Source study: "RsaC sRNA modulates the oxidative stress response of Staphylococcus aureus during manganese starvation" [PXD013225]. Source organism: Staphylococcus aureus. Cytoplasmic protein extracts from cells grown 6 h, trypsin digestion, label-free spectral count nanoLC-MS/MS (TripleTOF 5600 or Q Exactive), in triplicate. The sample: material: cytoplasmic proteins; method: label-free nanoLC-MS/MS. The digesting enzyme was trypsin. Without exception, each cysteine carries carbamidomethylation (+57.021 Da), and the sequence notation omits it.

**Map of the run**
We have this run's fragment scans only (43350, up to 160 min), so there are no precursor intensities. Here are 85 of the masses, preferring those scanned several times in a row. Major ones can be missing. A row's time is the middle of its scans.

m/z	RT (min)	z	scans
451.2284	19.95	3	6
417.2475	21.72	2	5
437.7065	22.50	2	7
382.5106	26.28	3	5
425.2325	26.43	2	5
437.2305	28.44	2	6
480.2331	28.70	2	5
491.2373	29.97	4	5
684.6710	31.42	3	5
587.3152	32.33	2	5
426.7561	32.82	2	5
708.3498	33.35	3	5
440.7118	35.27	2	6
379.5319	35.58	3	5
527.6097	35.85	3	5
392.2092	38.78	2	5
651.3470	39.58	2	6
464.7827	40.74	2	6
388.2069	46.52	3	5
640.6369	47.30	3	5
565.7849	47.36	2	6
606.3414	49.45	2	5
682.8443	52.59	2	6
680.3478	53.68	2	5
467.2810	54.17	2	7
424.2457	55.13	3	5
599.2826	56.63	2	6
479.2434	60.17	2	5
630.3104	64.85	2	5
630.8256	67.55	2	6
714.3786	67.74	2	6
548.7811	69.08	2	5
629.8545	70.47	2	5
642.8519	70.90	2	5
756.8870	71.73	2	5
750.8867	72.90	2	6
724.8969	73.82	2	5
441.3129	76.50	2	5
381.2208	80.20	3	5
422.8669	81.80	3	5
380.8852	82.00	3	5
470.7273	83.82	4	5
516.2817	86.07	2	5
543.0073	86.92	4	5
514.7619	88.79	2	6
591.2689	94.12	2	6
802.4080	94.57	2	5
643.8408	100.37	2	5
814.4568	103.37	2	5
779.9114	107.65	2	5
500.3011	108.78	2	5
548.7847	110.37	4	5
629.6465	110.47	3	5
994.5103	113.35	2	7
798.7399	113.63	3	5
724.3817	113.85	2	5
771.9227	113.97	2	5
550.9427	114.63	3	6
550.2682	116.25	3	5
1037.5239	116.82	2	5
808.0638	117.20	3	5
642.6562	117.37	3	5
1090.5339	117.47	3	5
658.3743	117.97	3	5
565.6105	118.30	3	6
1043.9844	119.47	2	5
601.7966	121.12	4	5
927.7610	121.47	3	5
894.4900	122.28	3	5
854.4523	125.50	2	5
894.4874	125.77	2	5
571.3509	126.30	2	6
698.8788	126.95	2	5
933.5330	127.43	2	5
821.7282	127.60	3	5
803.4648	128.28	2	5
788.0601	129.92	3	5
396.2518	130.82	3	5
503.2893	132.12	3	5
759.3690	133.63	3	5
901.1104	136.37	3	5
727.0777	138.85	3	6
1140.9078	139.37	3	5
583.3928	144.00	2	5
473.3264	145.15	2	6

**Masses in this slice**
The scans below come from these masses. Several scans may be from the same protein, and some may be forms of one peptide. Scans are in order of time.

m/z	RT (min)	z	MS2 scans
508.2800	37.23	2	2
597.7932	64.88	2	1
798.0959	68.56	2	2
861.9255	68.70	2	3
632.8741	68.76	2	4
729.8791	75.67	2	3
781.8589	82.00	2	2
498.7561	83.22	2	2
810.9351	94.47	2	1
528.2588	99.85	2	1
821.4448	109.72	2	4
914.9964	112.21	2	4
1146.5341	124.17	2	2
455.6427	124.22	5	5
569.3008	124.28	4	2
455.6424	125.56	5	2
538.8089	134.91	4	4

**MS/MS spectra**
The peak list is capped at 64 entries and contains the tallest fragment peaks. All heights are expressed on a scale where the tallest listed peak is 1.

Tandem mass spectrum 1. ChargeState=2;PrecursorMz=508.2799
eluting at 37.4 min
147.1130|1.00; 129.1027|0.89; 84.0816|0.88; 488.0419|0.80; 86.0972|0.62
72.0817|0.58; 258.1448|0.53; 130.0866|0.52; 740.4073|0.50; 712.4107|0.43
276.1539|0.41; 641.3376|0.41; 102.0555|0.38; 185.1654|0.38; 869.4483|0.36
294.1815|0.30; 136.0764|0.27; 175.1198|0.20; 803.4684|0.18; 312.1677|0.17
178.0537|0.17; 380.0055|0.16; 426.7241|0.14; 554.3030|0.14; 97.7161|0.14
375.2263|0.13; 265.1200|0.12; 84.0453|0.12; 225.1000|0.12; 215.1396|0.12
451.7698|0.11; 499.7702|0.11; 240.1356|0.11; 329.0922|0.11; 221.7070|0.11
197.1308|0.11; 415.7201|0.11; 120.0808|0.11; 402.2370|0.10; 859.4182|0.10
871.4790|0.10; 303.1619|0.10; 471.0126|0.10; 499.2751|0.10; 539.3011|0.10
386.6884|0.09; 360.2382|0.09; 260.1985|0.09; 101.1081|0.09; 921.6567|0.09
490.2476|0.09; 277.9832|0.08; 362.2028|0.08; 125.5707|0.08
Candidate peptides:
  RGVGPSSVEK, favoured, 75%
  another sequence or form, outside chance, 25%
Fragment annotation: y1 at 147.11, y2 at 276.15, y3 at 375.23, b6 at 554.30, b7 at 641.34, b8 at 740.41, b9 at 869.45, y1-H2O at 129.10, y1-NH3 at 130.09, y2-H2O at 258.14, b7-H2O++ at 312.17, a8 at 712.41, parent-H2O++ at 499.28, parent-NH3++ at 499.77, immonium V at 72.08, immonium E-H2O at 84.05, immonium K-NH3 at 84.08, immonium K at 101.11, immonium E at 102.06

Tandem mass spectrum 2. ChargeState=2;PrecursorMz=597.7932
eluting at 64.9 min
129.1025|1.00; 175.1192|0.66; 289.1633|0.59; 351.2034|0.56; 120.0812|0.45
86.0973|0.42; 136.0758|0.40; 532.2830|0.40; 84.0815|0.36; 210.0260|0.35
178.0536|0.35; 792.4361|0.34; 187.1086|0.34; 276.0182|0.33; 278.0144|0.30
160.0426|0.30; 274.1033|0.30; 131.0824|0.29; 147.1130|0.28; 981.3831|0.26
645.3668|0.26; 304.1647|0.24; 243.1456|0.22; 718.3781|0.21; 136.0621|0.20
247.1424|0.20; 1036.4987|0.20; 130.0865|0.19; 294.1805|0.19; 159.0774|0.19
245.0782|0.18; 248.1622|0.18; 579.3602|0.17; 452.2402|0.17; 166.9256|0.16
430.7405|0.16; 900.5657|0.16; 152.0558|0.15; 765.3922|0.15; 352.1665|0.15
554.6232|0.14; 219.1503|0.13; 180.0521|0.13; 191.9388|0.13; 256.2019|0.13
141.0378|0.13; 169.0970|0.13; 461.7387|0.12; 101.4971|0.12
Candidate peptides:
  SADEFIKDNR, secure, 99%
Fragment annotation: y1 at 175.12, y2 at 289.16, y4 at 532.28, y5 at 645.37, y6 at 792.44, y8 at 1036.50, b2 at 159.08, b3 at 274.10, y7-H2O++ at 452.24, a2 at 131.08, immonium K-NH3 at 84.08, immonium L/I at 86.10, immonium F at 120.08

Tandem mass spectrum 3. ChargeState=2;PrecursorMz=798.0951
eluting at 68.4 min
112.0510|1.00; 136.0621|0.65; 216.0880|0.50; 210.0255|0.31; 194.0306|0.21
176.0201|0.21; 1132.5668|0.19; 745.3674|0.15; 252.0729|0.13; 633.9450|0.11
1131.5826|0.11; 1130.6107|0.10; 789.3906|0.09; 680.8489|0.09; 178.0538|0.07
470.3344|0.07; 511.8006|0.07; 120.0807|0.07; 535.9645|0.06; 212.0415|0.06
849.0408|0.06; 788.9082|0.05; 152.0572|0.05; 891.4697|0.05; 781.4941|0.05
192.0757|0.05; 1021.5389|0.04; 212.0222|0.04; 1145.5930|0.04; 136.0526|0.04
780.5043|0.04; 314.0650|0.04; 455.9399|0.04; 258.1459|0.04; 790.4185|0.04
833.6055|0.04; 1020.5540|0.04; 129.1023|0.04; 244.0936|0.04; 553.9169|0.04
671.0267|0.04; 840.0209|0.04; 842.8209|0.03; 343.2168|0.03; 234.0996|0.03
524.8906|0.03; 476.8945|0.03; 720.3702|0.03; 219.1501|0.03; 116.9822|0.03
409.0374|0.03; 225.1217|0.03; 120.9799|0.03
Candidate peptides: unidentified

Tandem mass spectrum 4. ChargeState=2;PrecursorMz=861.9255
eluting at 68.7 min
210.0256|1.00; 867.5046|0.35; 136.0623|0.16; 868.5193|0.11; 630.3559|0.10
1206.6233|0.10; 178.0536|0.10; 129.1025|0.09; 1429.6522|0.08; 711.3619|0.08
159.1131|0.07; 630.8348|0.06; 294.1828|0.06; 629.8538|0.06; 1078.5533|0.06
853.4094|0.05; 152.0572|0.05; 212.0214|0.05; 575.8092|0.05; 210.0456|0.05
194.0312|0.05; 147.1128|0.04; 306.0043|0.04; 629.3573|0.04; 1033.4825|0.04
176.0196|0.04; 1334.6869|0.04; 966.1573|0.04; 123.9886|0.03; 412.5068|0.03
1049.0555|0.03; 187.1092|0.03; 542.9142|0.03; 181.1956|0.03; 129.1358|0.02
Candidate peptides:
  SVDSQGASGQNRIEFK, probable, 90%
Fragment annotation: y1 at 147.11, y2 at 294.18, y9 at 1078.55, y11 at 1206.62, y12 at 1334.69, y13++ at 711.36, b2 at 187.11, b14 at 1429.65, y1-H2O at 129.10, a2 at 159.11, parent-NH3++ at 853.41

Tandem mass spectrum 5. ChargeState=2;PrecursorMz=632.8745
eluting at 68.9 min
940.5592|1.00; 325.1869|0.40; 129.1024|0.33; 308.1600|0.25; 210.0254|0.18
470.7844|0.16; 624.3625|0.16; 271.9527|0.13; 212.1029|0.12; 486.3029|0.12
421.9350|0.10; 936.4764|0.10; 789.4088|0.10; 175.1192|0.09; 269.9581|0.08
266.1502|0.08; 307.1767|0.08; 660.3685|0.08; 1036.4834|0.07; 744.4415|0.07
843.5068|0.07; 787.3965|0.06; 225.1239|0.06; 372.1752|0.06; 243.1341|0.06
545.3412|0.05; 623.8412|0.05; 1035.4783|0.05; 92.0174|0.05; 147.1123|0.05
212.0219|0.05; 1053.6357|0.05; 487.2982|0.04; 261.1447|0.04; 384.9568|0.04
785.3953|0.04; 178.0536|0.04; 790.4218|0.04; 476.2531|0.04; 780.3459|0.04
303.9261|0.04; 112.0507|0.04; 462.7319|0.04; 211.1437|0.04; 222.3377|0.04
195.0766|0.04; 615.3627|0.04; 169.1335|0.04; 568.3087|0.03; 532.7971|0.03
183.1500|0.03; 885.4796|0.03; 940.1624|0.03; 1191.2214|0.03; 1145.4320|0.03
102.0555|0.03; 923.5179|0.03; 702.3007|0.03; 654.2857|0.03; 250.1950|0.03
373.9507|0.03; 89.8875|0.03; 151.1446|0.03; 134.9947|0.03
Candidate peptides:
  NPIPVKEAIQR, secure, 99%
Fragment annotation: y1 at 175.12, y4 at 487.30, y6 at 744.44, y7 at 843.51, y8 at 940.56, y8++ at 470.78, y9 at 1053.64, b2 at 212.10, b3 at 325.19, b2-NH3 at 195.08, b3-H2O at 307.18, b3-NH3 at 308.16, parent-NH3++ at 624.36, int(PI-CO) at 183.15, int(PI) at 211.14, immonium E at 102.06

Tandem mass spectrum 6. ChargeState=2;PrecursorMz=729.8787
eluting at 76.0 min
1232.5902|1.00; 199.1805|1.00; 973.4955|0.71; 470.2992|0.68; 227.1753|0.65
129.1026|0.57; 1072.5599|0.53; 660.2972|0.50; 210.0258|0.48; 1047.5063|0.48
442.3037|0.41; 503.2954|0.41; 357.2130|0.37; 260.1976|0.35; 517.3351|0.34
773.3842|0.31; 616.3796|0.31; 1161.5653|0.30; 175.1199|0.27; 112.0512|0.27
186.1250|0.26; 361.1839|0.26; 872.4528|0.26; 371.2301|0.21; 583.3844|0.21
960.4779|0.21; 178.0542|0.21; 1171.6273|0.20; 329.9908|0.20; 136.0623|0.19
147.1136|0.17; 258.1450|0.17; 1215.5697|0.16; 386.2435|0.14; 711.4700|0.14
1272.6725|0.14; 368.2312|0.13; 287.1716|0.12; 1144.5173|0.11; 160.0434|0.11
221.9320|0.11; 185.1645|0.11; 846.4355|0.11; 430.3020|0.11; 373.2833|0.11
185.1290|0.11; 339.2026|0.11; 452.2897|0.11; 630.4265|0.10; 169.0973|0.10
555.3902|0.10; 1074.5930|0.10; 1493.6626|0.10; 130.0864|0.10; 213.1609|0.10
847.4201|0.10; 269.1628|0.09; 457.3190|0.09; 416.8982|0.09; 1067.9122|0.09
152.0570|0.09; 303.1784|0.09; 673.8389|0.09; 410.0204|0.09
Candidate peptides:
  IIANSNDDISLQR, secure, 99%
Fragment annotation: y1 at 175.12, y2 at 303.18, y4 at 503.30, y5 at 616.38, y7 at 846.44, y8 at 960.48, y9 at 1047.51, y11 at 1232.59, b2 at 227.18, y10-NH3 at 1144.52, y11-NH3 at 1215.57, a2 at 199.18

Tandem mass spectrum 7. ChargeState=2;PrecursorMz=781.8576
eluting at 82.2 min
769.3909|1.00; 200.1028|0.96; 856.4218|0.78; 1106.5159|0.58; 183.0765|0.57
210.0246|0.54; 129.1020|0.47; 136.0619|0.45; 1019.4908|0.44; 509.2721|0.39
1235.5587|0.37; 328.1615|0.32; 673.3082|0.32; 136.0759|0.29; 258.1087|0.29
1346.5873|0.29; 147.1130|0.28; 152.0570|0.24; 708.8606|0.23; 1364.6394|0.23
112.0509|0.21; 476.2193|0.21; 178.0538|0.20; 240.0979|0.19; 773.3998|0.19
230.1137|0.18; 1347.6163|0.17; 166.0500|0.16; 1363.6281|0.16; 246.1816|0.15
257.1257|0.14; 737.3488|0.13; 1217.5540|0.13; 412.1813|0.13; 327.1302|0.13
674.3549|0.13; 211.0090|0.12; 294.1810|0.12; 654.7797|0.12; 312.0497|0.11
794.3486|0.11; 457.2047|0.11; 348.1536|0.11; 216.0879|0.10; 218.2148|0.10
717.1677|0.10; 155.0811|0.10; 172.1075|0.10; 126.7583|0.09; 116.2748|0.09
Candidate peptides:
  AQQESYSPYSQFK, secure, 99%
Fragment annotation: y1 at 147.11, y2 at 294.18, y4 at 509.27, y6 at 769.39, y7 at 856.42, y8 at 1019.49, y9 at 1106.52, y10 at 1235.56, y11 at 1363.63, b2 at 200.10, b3 at 328.16, b4 at 457.20, y1-H2O at 129.10, y10-H2O at 1217.55, y11-NH3 at 1346.59, y11-H2O++ at 673.31, b2-NH3 at 183.08, a2 at 172.11, int(QE-CO) at 230.11, int(QE-H2O) at 240.10, int(QQ) at 257.13, int(QE) at 258.11, int(YSP) at 348.15, immonium Y at 136.08, y11 isotope at 1364.64

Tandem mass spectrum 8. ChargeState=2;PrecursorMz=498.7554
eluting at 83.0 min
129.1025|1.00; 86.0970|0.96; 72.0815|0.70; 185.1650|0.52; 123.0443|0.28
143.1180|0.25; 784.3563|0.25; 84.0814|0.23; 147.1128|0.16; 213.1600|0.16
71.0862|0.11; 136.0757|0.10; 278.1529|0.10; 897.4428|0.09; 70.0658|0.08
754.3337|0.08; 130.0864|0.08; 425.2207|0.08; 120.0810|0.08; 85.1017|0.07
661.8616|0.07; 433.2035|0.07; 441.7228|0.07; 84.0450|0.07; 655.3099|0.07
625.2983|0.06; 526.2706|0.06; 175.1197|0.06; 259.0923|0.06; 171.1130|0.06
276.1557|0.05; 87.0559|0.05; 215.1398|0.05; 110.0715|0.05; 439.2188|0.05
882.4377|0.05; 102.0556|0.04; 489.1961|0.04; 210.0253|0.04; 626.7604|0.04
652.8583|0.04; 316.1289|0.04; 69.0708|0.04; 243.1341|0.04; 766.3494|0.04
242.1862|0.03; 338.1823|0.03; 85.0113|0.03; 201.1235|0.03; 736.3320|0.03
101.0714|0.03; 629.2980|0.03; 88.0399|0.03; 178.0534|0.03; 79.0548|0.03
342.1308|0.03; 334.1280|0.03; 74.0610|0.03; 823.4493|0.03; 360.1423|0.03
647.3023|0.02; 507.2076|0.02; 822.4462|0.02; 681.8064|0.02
Candidate peptides:
  VLEETFMK, secure, 99%
Fragment annotation: y1 at 147.11, y2 at 278.15, y3 at 425.22, y4 at 526.27, y5 at 655.31, y6 at 784.36, y7 at 897.44, b2 at 213.16, y1-H2O at 129.10, y1-NH3 at 130.09, y6-H2O at 766.35, a2 at 185.17, int(LE-CO) at 215.14, int(LE) at 243.13, int(EE) at 259.09, int(EET-H2O) at 342.13, int(EET) at 360.14, int(EETF) at 507.21, immonium V at 72.08, immonium T at 74.06, immonium E-H2O at 84.05, immonium K-NH3 at 84.08, immonium L/I at 86.10, immonium E at 102.06, immonium F at 120.08

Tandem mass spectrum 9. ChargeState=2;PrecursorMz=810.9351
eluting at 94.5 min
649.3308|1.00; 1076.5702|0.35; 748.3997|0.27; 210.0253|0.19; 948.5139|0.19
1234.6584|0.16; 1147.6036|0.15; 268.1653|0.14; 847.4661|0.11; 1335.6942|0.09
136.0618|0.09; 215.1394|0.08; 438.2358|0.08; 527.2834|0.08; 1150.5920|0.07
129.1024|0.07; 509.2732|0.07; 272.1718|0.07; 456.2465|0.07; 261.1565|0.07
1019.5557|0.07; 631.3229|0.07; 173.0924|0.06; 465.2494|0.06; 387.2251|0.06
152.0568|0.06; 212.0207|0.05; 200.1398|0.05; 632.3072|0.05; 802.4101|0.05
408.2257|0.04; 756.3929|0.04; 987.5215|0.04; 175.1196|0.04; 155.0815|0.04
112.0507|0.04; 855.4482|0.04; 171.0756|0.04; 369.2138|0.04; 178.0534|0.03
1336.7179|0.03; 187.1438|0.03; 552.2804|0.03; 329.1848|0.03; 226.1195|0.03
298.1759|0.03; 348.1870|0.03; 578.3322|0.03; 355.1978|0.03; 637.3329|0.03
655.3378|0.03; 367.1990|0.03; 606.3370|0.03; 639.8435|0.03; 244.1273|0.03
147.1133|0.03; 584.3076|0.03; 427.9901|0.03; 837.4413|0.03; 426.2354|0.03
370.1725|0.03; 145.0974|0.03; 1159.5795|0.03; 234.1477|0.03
Candidate peptides:
  ATLTSAGATVVPSGFNK, secure, 99%
Fragment annotation: y1 at 147.11, y2 at 261.16, y3 at 408.23, y4 at 465.25, y5 at 552.28, y6 at 649.33, y7 at 748.40, y8 at 847.47, y9 at 948.51, y10 at 1019.56, y11 at 1076.57, y12 at 1147.60, y13 at 1234.66, y14 at 1335.69, b2 at 173.09, b4 at 387.23, y1-H2O at 129.10, y2-NH3 at 244.13, y6-H2O at 631.32, y6-NH3 at 632.31, b2-H2O at 155.08, b3-H2O at 268.17, b4-H2O at 369.21, b5-H2O at 456.25, b6-H2O at 527.28, b7-H2O at 584.31, b8-H2O at 655.34, b9-H2O at 756.39, b10-H2O at 855.45, a2 at 145.10, int(TL-CO) at 187.14, int(TL) at 215.14, int(GATV) at 329.18

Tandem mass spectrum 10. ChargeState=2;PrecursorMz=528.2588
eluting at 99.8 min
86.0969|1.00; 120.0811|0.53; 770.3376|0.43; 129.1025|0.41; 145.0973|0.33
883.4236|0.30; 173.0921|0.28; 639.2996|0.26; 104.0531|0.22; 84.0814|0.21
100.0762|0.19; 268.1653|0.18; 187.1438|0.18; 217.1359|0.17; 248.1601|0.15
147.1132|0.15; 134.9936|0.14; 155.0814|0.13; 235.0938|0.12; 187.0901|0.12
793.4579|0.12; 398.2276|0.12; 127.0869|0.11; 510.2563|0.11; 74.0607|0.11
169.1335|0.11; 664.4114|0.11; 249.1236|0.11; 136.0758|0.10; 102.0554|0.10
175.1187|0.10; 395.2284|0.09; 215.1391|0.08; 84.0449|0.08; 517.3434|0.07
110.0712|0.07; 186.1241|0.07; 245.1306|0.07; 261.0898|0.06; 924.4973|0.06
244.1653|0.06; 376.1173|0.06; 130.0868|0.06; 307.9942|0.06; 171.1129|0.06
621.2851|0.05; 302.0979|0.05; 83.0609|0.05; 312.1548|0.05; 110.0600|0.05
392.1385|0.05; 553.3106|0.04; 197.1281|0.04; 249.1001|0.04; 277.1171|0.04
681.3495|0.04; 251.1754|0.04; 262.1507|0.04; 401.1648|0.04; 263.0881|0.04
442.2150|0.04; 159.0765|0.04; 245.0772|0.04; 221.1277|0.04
Candidate peptides:
  ATLMEDFTK, secure, 99%
Fragment annotation: y1 at 147.11, y2 at 248.16, y3 at 395.23, y4 at 510.26, y5 at 639.30, y6 at 770.34, y7 at 883.42, y7++ at 442.22, b2 at 173.09, y1-H2O at 129.10, y1-NH3 at 130.09, y5-H2O at 621.29, b2-H2O at 155.08, b3-H2O at 268.17, a2 at 145.10, int(TL-CO) at 187.14, int(TL-H2O) at 197.13, int(TL) at 215.14, int(LM-CO) at 217.14, int(FT-CO) at 221.13, int(ED) at 245.08, int(LM) at 245.13, int(FT) at 249.12, int(ME) at 261.09, int(MED) at 376.12, immonium T at 74.06, immonium E-H2O at 84.04, immonium K-NH3 at 84.08, immonium L/I at 86.10, immonium E at 102.06, immonium M at 104.05, immonium F at 120.08

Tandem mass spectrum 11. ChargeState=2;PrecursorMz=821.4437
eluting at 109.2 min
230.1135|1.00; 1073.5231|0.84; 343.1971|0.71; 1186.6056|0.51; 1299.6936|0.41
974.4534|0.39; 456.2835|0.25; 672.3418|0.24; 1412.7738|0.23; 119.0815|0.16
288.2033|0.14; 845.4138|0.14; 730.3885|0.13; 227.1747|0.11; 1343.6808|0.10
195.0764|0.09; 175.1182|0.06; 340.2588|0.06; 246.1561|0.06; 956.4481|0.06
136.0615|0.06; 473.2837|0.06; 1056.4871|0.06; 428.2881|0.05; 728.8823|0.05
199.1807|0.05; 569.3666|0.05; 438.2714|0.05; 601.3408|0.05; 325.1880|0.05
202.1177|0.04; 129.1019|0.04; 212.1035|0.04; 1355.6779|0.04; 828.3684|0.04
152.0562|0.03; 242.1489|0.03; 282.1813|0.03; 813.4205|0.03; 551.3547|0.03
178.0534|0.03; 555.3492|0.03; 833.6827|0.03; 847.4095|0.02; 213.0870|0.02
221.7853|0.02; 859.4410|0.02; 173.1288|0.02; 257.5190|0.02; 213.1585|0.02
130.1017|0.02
Candidate peptides:
  TQILIVEDEQNLAR, secure, 99%
Fragment annotation: y1 at 175.12, y2 at 246.16, y4 at 473.28, y5 at 601.34, y6 at 730.39, y7 at 845.41, y8 at 974.45, y9 at 1073.52, y10 at 1186.61, y11 at 1299.69, y12 at 1412.77, b2 at 230.11, b3 at 343.20, b4 at 456.28, b5 at 569.37, y8-H2O at 956.45, y9-NH3 at 1056.49, b2-H2O at 212.10, b2-NH3 at 213.09, b3-H2O at 325.19, b4-H2O at 438.27, b5-H2O at 551.35, a2 at 202.12, a4 at 428.29, int(IL-CO) at 199.18, int(IV) at 213.16, int(IL) at 227.17, int(QI) at 242.15, int(ILI) at 340.26

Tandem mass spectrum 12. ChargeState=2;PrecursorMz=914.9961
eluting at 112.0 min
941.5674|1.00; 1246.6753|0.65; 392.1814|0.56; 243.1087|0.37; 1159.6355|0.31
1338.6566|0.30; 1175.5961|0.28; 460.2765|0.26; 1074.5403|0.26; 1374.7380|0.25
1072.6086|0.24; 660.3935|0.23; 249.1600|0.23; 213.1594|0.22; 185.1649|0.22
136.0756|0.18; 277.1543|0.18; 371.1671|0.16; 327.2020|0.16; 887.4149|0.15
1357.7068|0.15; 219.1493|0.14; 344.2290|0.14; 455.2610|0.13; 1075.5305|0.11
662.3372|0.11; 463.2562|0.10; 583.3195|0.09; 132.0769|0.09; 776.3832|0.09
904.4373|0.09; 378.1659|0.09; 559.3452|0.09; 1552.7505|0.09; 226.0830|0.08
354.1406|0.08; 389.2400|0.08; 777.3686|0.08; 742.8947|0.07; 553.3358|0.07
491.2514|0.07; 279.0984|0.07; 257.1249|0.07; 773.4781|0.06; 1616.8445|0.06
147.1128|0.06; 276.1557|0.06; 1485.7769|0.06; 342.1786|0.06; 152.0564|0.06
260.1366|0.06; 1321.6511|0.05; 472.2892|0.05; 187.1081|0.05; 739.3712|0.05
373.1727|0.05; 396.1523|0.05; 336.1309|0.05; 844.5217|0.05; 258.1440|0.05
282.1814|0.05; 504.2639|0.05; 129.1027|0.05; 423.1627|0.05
Candidate peptides:
  IVNQQSSMPAITVALEK, secure, 99%
Fragment annotation: y1 at 147.11, y2 at 276.16, y3 at 389.24, y4 at 460.28, y5 at 559.35, y6 at 660.39, y7 at 773.48, y8 at 844.52, y9 at 941.57, y10 at 1072.61, y11 at 1159.64, y12 at 1246.68, y13 at 1374.74, y15 at 1616.84, b2 at 213.16, b3 at 327.20, b4 at 455.26, b5 at 583.32, y1-H2O at 129.10, y2-H2O at 258.14, y13-NH3 at 1357.71, y14-NH3 at 1485.78, y14-H2O++ at 742.89, b7-H2O at 739.37, a2 at 185.16, int(NQ) at 243.11, int(QQ) at 257.12, int(PAI) at 282.18, int(VNQ) at 342.18, int(NQQ) at 371.17, int(PAITVA) at 553.34

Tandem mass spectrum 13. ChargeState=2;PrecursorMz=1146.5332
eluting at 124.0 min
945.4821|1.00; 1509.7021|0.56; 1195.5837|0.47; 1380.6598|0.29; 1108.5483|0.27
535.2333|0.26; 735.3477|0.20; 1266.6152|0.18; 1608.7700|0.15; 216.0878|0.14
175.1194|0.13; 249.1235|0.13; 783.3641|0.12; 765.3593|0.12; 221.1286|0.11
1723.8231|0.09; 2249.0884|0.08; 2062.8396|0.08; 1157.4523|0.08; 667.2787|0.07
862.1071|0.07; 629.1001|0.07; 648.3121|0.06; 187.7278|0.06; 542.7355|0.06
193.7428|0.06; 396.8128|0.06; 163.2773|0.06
Candidate peptides:
  TFYGTNVENASYPLSICAER, secure, 99%
Fragment annotation: y1 at 175.12, y4 at 535.23, y5 at 648.31, y6 at 735.35, y8 at 945.48, y9 at 1108.55, y10 at 1195.58, y11 at 1266.62, y12 at 1380.66, y13 at 1509.70, y14 at 1608.77, b2 at 249.12, b7 at 783.36, b6-NH3 at 667.28, b7-H2O at 765.36, a2 at 221.13

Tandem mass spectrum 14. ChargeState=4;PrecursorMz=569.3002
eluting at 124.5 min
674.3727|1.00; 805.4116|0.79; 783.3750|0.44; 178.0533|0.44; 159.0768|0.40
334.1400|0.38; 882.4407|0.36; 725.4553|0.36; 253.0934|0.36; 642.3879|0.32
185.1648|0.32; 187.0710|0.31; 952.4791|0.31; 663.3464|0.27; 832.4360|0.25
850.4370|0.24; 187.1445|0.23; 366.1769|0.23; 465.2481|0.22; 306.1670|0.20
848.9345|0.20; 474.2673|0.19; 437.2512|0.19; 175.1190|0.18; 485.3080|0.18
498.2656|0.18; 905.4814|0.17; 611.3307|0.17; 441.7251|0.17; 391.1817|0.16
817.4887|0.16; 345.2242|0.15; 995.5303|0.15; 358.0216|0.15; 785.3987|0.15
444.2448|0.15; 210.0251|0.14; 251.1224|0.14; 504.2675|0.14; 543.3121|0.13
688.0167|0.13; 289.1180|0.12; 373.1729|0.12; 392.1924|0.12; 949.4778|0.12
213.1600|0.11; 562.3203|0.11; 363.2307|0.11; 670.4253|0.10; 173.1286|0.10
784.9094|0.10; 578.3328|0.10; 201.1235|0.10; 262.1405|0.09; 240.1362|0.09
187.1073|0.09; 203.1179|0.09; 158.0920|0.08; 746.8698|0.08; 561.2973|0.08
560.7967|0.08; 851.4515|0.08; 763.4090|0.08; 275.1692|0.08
Candidate peptides:
  VIDHIGAGSVSDKLVGDHEAVR, secure, 99%
Fragment annotation: y1 at 175.12, y3 at 345.22, y4 at 474.27, y5 at 611.33, y5++ at 306.17, y7 at 783.38, y7++ at 392.19, y8 at 882.44, y8++ at 441.73, y9 at 995.53, y9++ at 498.27, y10++ at 562.32, y12++ at 663.35, y15++ at 784.91, y17++ at 848.93, y18++ at 905.48, y20+++ at 688.02, b2 at 213.16, b4 at 465.25, b5 at 578.33, b8 at 763.41, b9 at 850.44, b17++ at 832.44, y1-NH3 at 158.09, a2 at 185.16, a4 at 437.25, int(IDH) at 366.18, int(SDKL) at 444.24

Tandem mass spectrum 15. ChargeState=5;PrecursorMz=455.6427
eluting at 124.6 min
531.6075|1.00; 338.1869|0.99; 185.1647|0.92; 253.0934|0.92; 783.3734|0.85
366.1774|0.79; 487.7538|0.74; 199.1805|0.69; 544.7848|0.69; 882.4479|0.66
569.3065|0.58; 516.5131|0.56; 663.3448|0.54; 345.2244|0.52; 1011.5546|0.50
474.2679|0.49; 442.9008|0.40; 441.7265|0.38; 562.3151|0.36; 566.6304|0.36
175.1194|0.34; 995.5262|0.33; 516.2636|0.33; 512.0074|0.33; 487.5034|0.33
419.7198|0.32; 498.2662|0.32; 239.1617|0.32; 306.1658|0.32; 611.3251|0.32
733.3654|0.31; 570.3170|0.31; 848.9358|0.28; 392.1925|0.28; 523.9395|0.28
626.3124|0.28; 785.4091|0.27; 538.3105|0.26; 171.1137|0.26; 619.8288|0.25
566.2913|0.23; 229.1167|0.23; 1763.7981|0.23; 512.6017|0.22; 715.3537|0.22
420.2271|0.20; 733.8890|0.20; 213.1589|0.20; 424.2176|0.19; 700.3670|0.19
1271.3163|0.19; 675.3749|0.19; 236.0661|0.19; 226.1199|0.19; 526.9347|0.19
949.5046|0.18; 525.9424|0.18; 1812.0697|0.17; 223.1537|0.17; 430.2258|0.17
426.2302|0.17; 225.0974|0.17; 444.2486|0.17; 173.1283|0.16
Same neutral mass as scan 14, in a different charge state and at about the same time. Shared peaks include scan 14's y7++, y8, y8++, y9, y9++, y10++, y12++ and y17++.
Candidate peptides:
  VIDHIGAGSVSDKLVGDHEAVR, secure, 99%
Fragment annotation: y1 at 175.12, y3 at 345.22, y4 at 474.27, y5 at 611.33, y5++ at 306.17, y7 at 783.37, y7++ at 392.19, y8 at 882.45, y8++ at 441.73, y9 at 995.53, y9++ at 498.27, y10++ at 562.32, y11++ at 619.83, y12++ at 663.34, y17++ at 848.94, y17+++ at 566.29, b2 at 213.16, b10 at 949.50, a2 at 185.16, int(IDH) at 366.18, int(SDKL) at 444.25, y17+++ isotope at 566.63

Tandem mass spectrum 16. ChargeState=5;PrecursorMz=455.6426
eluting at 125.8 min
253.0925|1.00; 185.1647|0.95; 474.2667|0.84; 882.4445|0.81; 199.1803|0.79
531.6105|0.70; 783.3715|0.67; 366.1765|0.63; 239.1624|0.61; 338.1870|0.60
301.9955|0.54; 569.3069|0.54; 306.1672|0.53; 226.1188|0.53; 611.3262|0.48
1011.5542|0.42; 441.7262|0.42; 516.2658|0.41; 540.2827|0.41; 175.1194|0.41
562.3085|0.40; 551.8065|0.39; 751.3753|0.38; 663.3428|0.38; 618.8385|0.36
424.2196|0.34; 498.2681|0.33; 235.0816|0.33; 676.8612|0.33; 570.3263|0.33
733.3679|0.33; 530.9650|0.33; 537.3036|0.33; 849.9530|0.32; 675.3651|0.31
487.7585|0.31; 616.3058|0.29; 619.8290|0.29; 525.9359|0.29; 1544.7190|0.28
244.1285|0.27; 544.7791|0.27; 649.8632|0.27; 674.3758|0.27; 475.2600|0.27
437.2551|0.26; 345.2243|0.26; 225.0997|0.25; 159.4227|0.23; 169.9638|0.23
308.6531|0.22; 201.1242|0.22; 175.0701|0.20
The same precursor as scan 15. Recurring here: that scan's y5, y5++, y7, y8, y8++, y9++, y11++ and y12++.
Candidate peptides:
  VIDHIGAGSVSDKLVGDHEAVR, probable, 90%
Fragment annotation: y1 at 175.12, y3 at 345.22, y4 at 474.27, y5 at 611.33, y5++ at 306.17, y7 at 783.37, y8 at 882.44, y8++ at 441.73, y9++ at 498.27, y11++ at 619.83, y12++ at 663.34, b10++ at 475.26, a2 at 185.16, int(GSV-H2O) at 226.12, int(GSV) at 244.13, int(IDH) at 366.18

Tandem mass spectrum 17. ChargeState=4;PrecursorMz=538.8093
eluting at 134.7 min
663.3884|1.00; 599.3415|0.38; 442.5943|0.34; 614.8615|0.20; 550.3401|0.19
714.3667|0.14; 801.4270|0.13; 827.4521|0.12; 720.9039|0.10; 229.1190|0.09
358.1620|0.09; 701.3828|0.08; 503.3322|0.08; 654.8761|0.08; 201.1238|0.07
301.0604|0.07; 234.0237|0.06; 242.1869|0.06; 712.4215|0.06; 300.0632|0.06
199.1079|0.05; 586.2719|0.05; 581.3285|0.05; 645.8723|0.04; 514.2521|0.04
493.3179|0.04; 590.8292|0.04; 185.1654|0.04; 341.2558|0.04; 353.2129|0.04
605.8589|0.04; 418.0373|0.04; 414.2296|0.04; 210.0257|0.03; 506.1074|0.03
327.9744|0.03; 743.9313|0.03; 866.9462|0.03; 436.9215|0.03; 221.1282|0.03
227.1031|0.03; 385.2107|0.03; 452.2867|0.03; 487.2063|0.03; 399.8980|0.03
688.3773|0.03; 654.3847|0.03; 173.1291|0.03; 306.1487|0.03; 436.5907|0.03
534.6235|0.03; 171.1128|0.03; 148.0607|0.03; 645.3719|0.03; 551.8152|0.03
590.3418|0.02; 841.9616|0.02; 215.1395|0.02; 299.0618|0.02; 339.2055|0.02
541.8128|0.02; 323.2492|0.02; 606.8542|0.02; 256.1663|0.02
Candidate peptides: no peptide assigned

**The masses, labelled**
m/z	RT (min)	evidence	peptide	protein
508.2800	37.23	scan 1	RGVGPSSVEK (uncertain)	pcrA, if the peptide is right
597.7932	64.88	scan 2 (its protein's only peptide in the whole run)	SADEFIKDNR	tagX (rests on one peptide)
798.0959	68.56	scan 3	unknown	-
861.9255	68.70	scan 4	SVDSQGASGQNRIEFK	moeA
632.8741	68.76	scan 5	NPIPVKEAIQR	moeA
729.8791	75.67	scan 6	IIANSNDDISLQR	pcrA
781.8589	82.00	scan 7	AQQESYSPYSQFK	cdd
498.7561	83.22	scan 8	VLEETFMK	pcrA
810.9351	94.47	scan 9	ATLTSAGATVVPSGFNK	moeA
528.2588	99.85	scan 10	ATLMEDFTK	moeA
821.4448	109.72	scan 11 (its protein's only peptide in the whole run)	TQILIVEDEQNLAR	arlR (rests on one peptide)
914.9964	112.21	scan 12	IVNQQSSMPAITVALEK	moeA
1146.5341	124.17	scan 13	TFYGTNVENASYPLSICAER	cdd
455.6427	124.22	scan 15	VIDHIGAGSVSDKLVGDHEAVR	moeA
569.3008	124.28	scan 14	VIDHIGAGSVSDKLVGDHEAVR	moeA
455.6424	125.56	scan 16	VIDHIGAGSVSDKLVGDHEAVR	moeA
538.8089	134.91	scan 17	unknown	-

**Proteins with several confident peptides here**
- Scans 4, 5, 9, 10, 12, 14, 15 and 16: 6 peptides of Molybdopterin molybdenumtransferase (moeA, P65407). These scans cover residues 7-34, 65-102, 338-346 and 358-374 of its 419 residues.
- Scans 6 and 8: 2 peptides of ATP-dependent DNA helicase PcrA (pcrA, P64318). These scans cover residues 361-368 and 396-408 of its 730 residues. Scan 1 may belong here too.
- Scans 7 and 13: 2 peptides of Cytidine deaminase (cdd, W8TT41). These scans cover residues 14-26 and 38-57 of its 134 residues.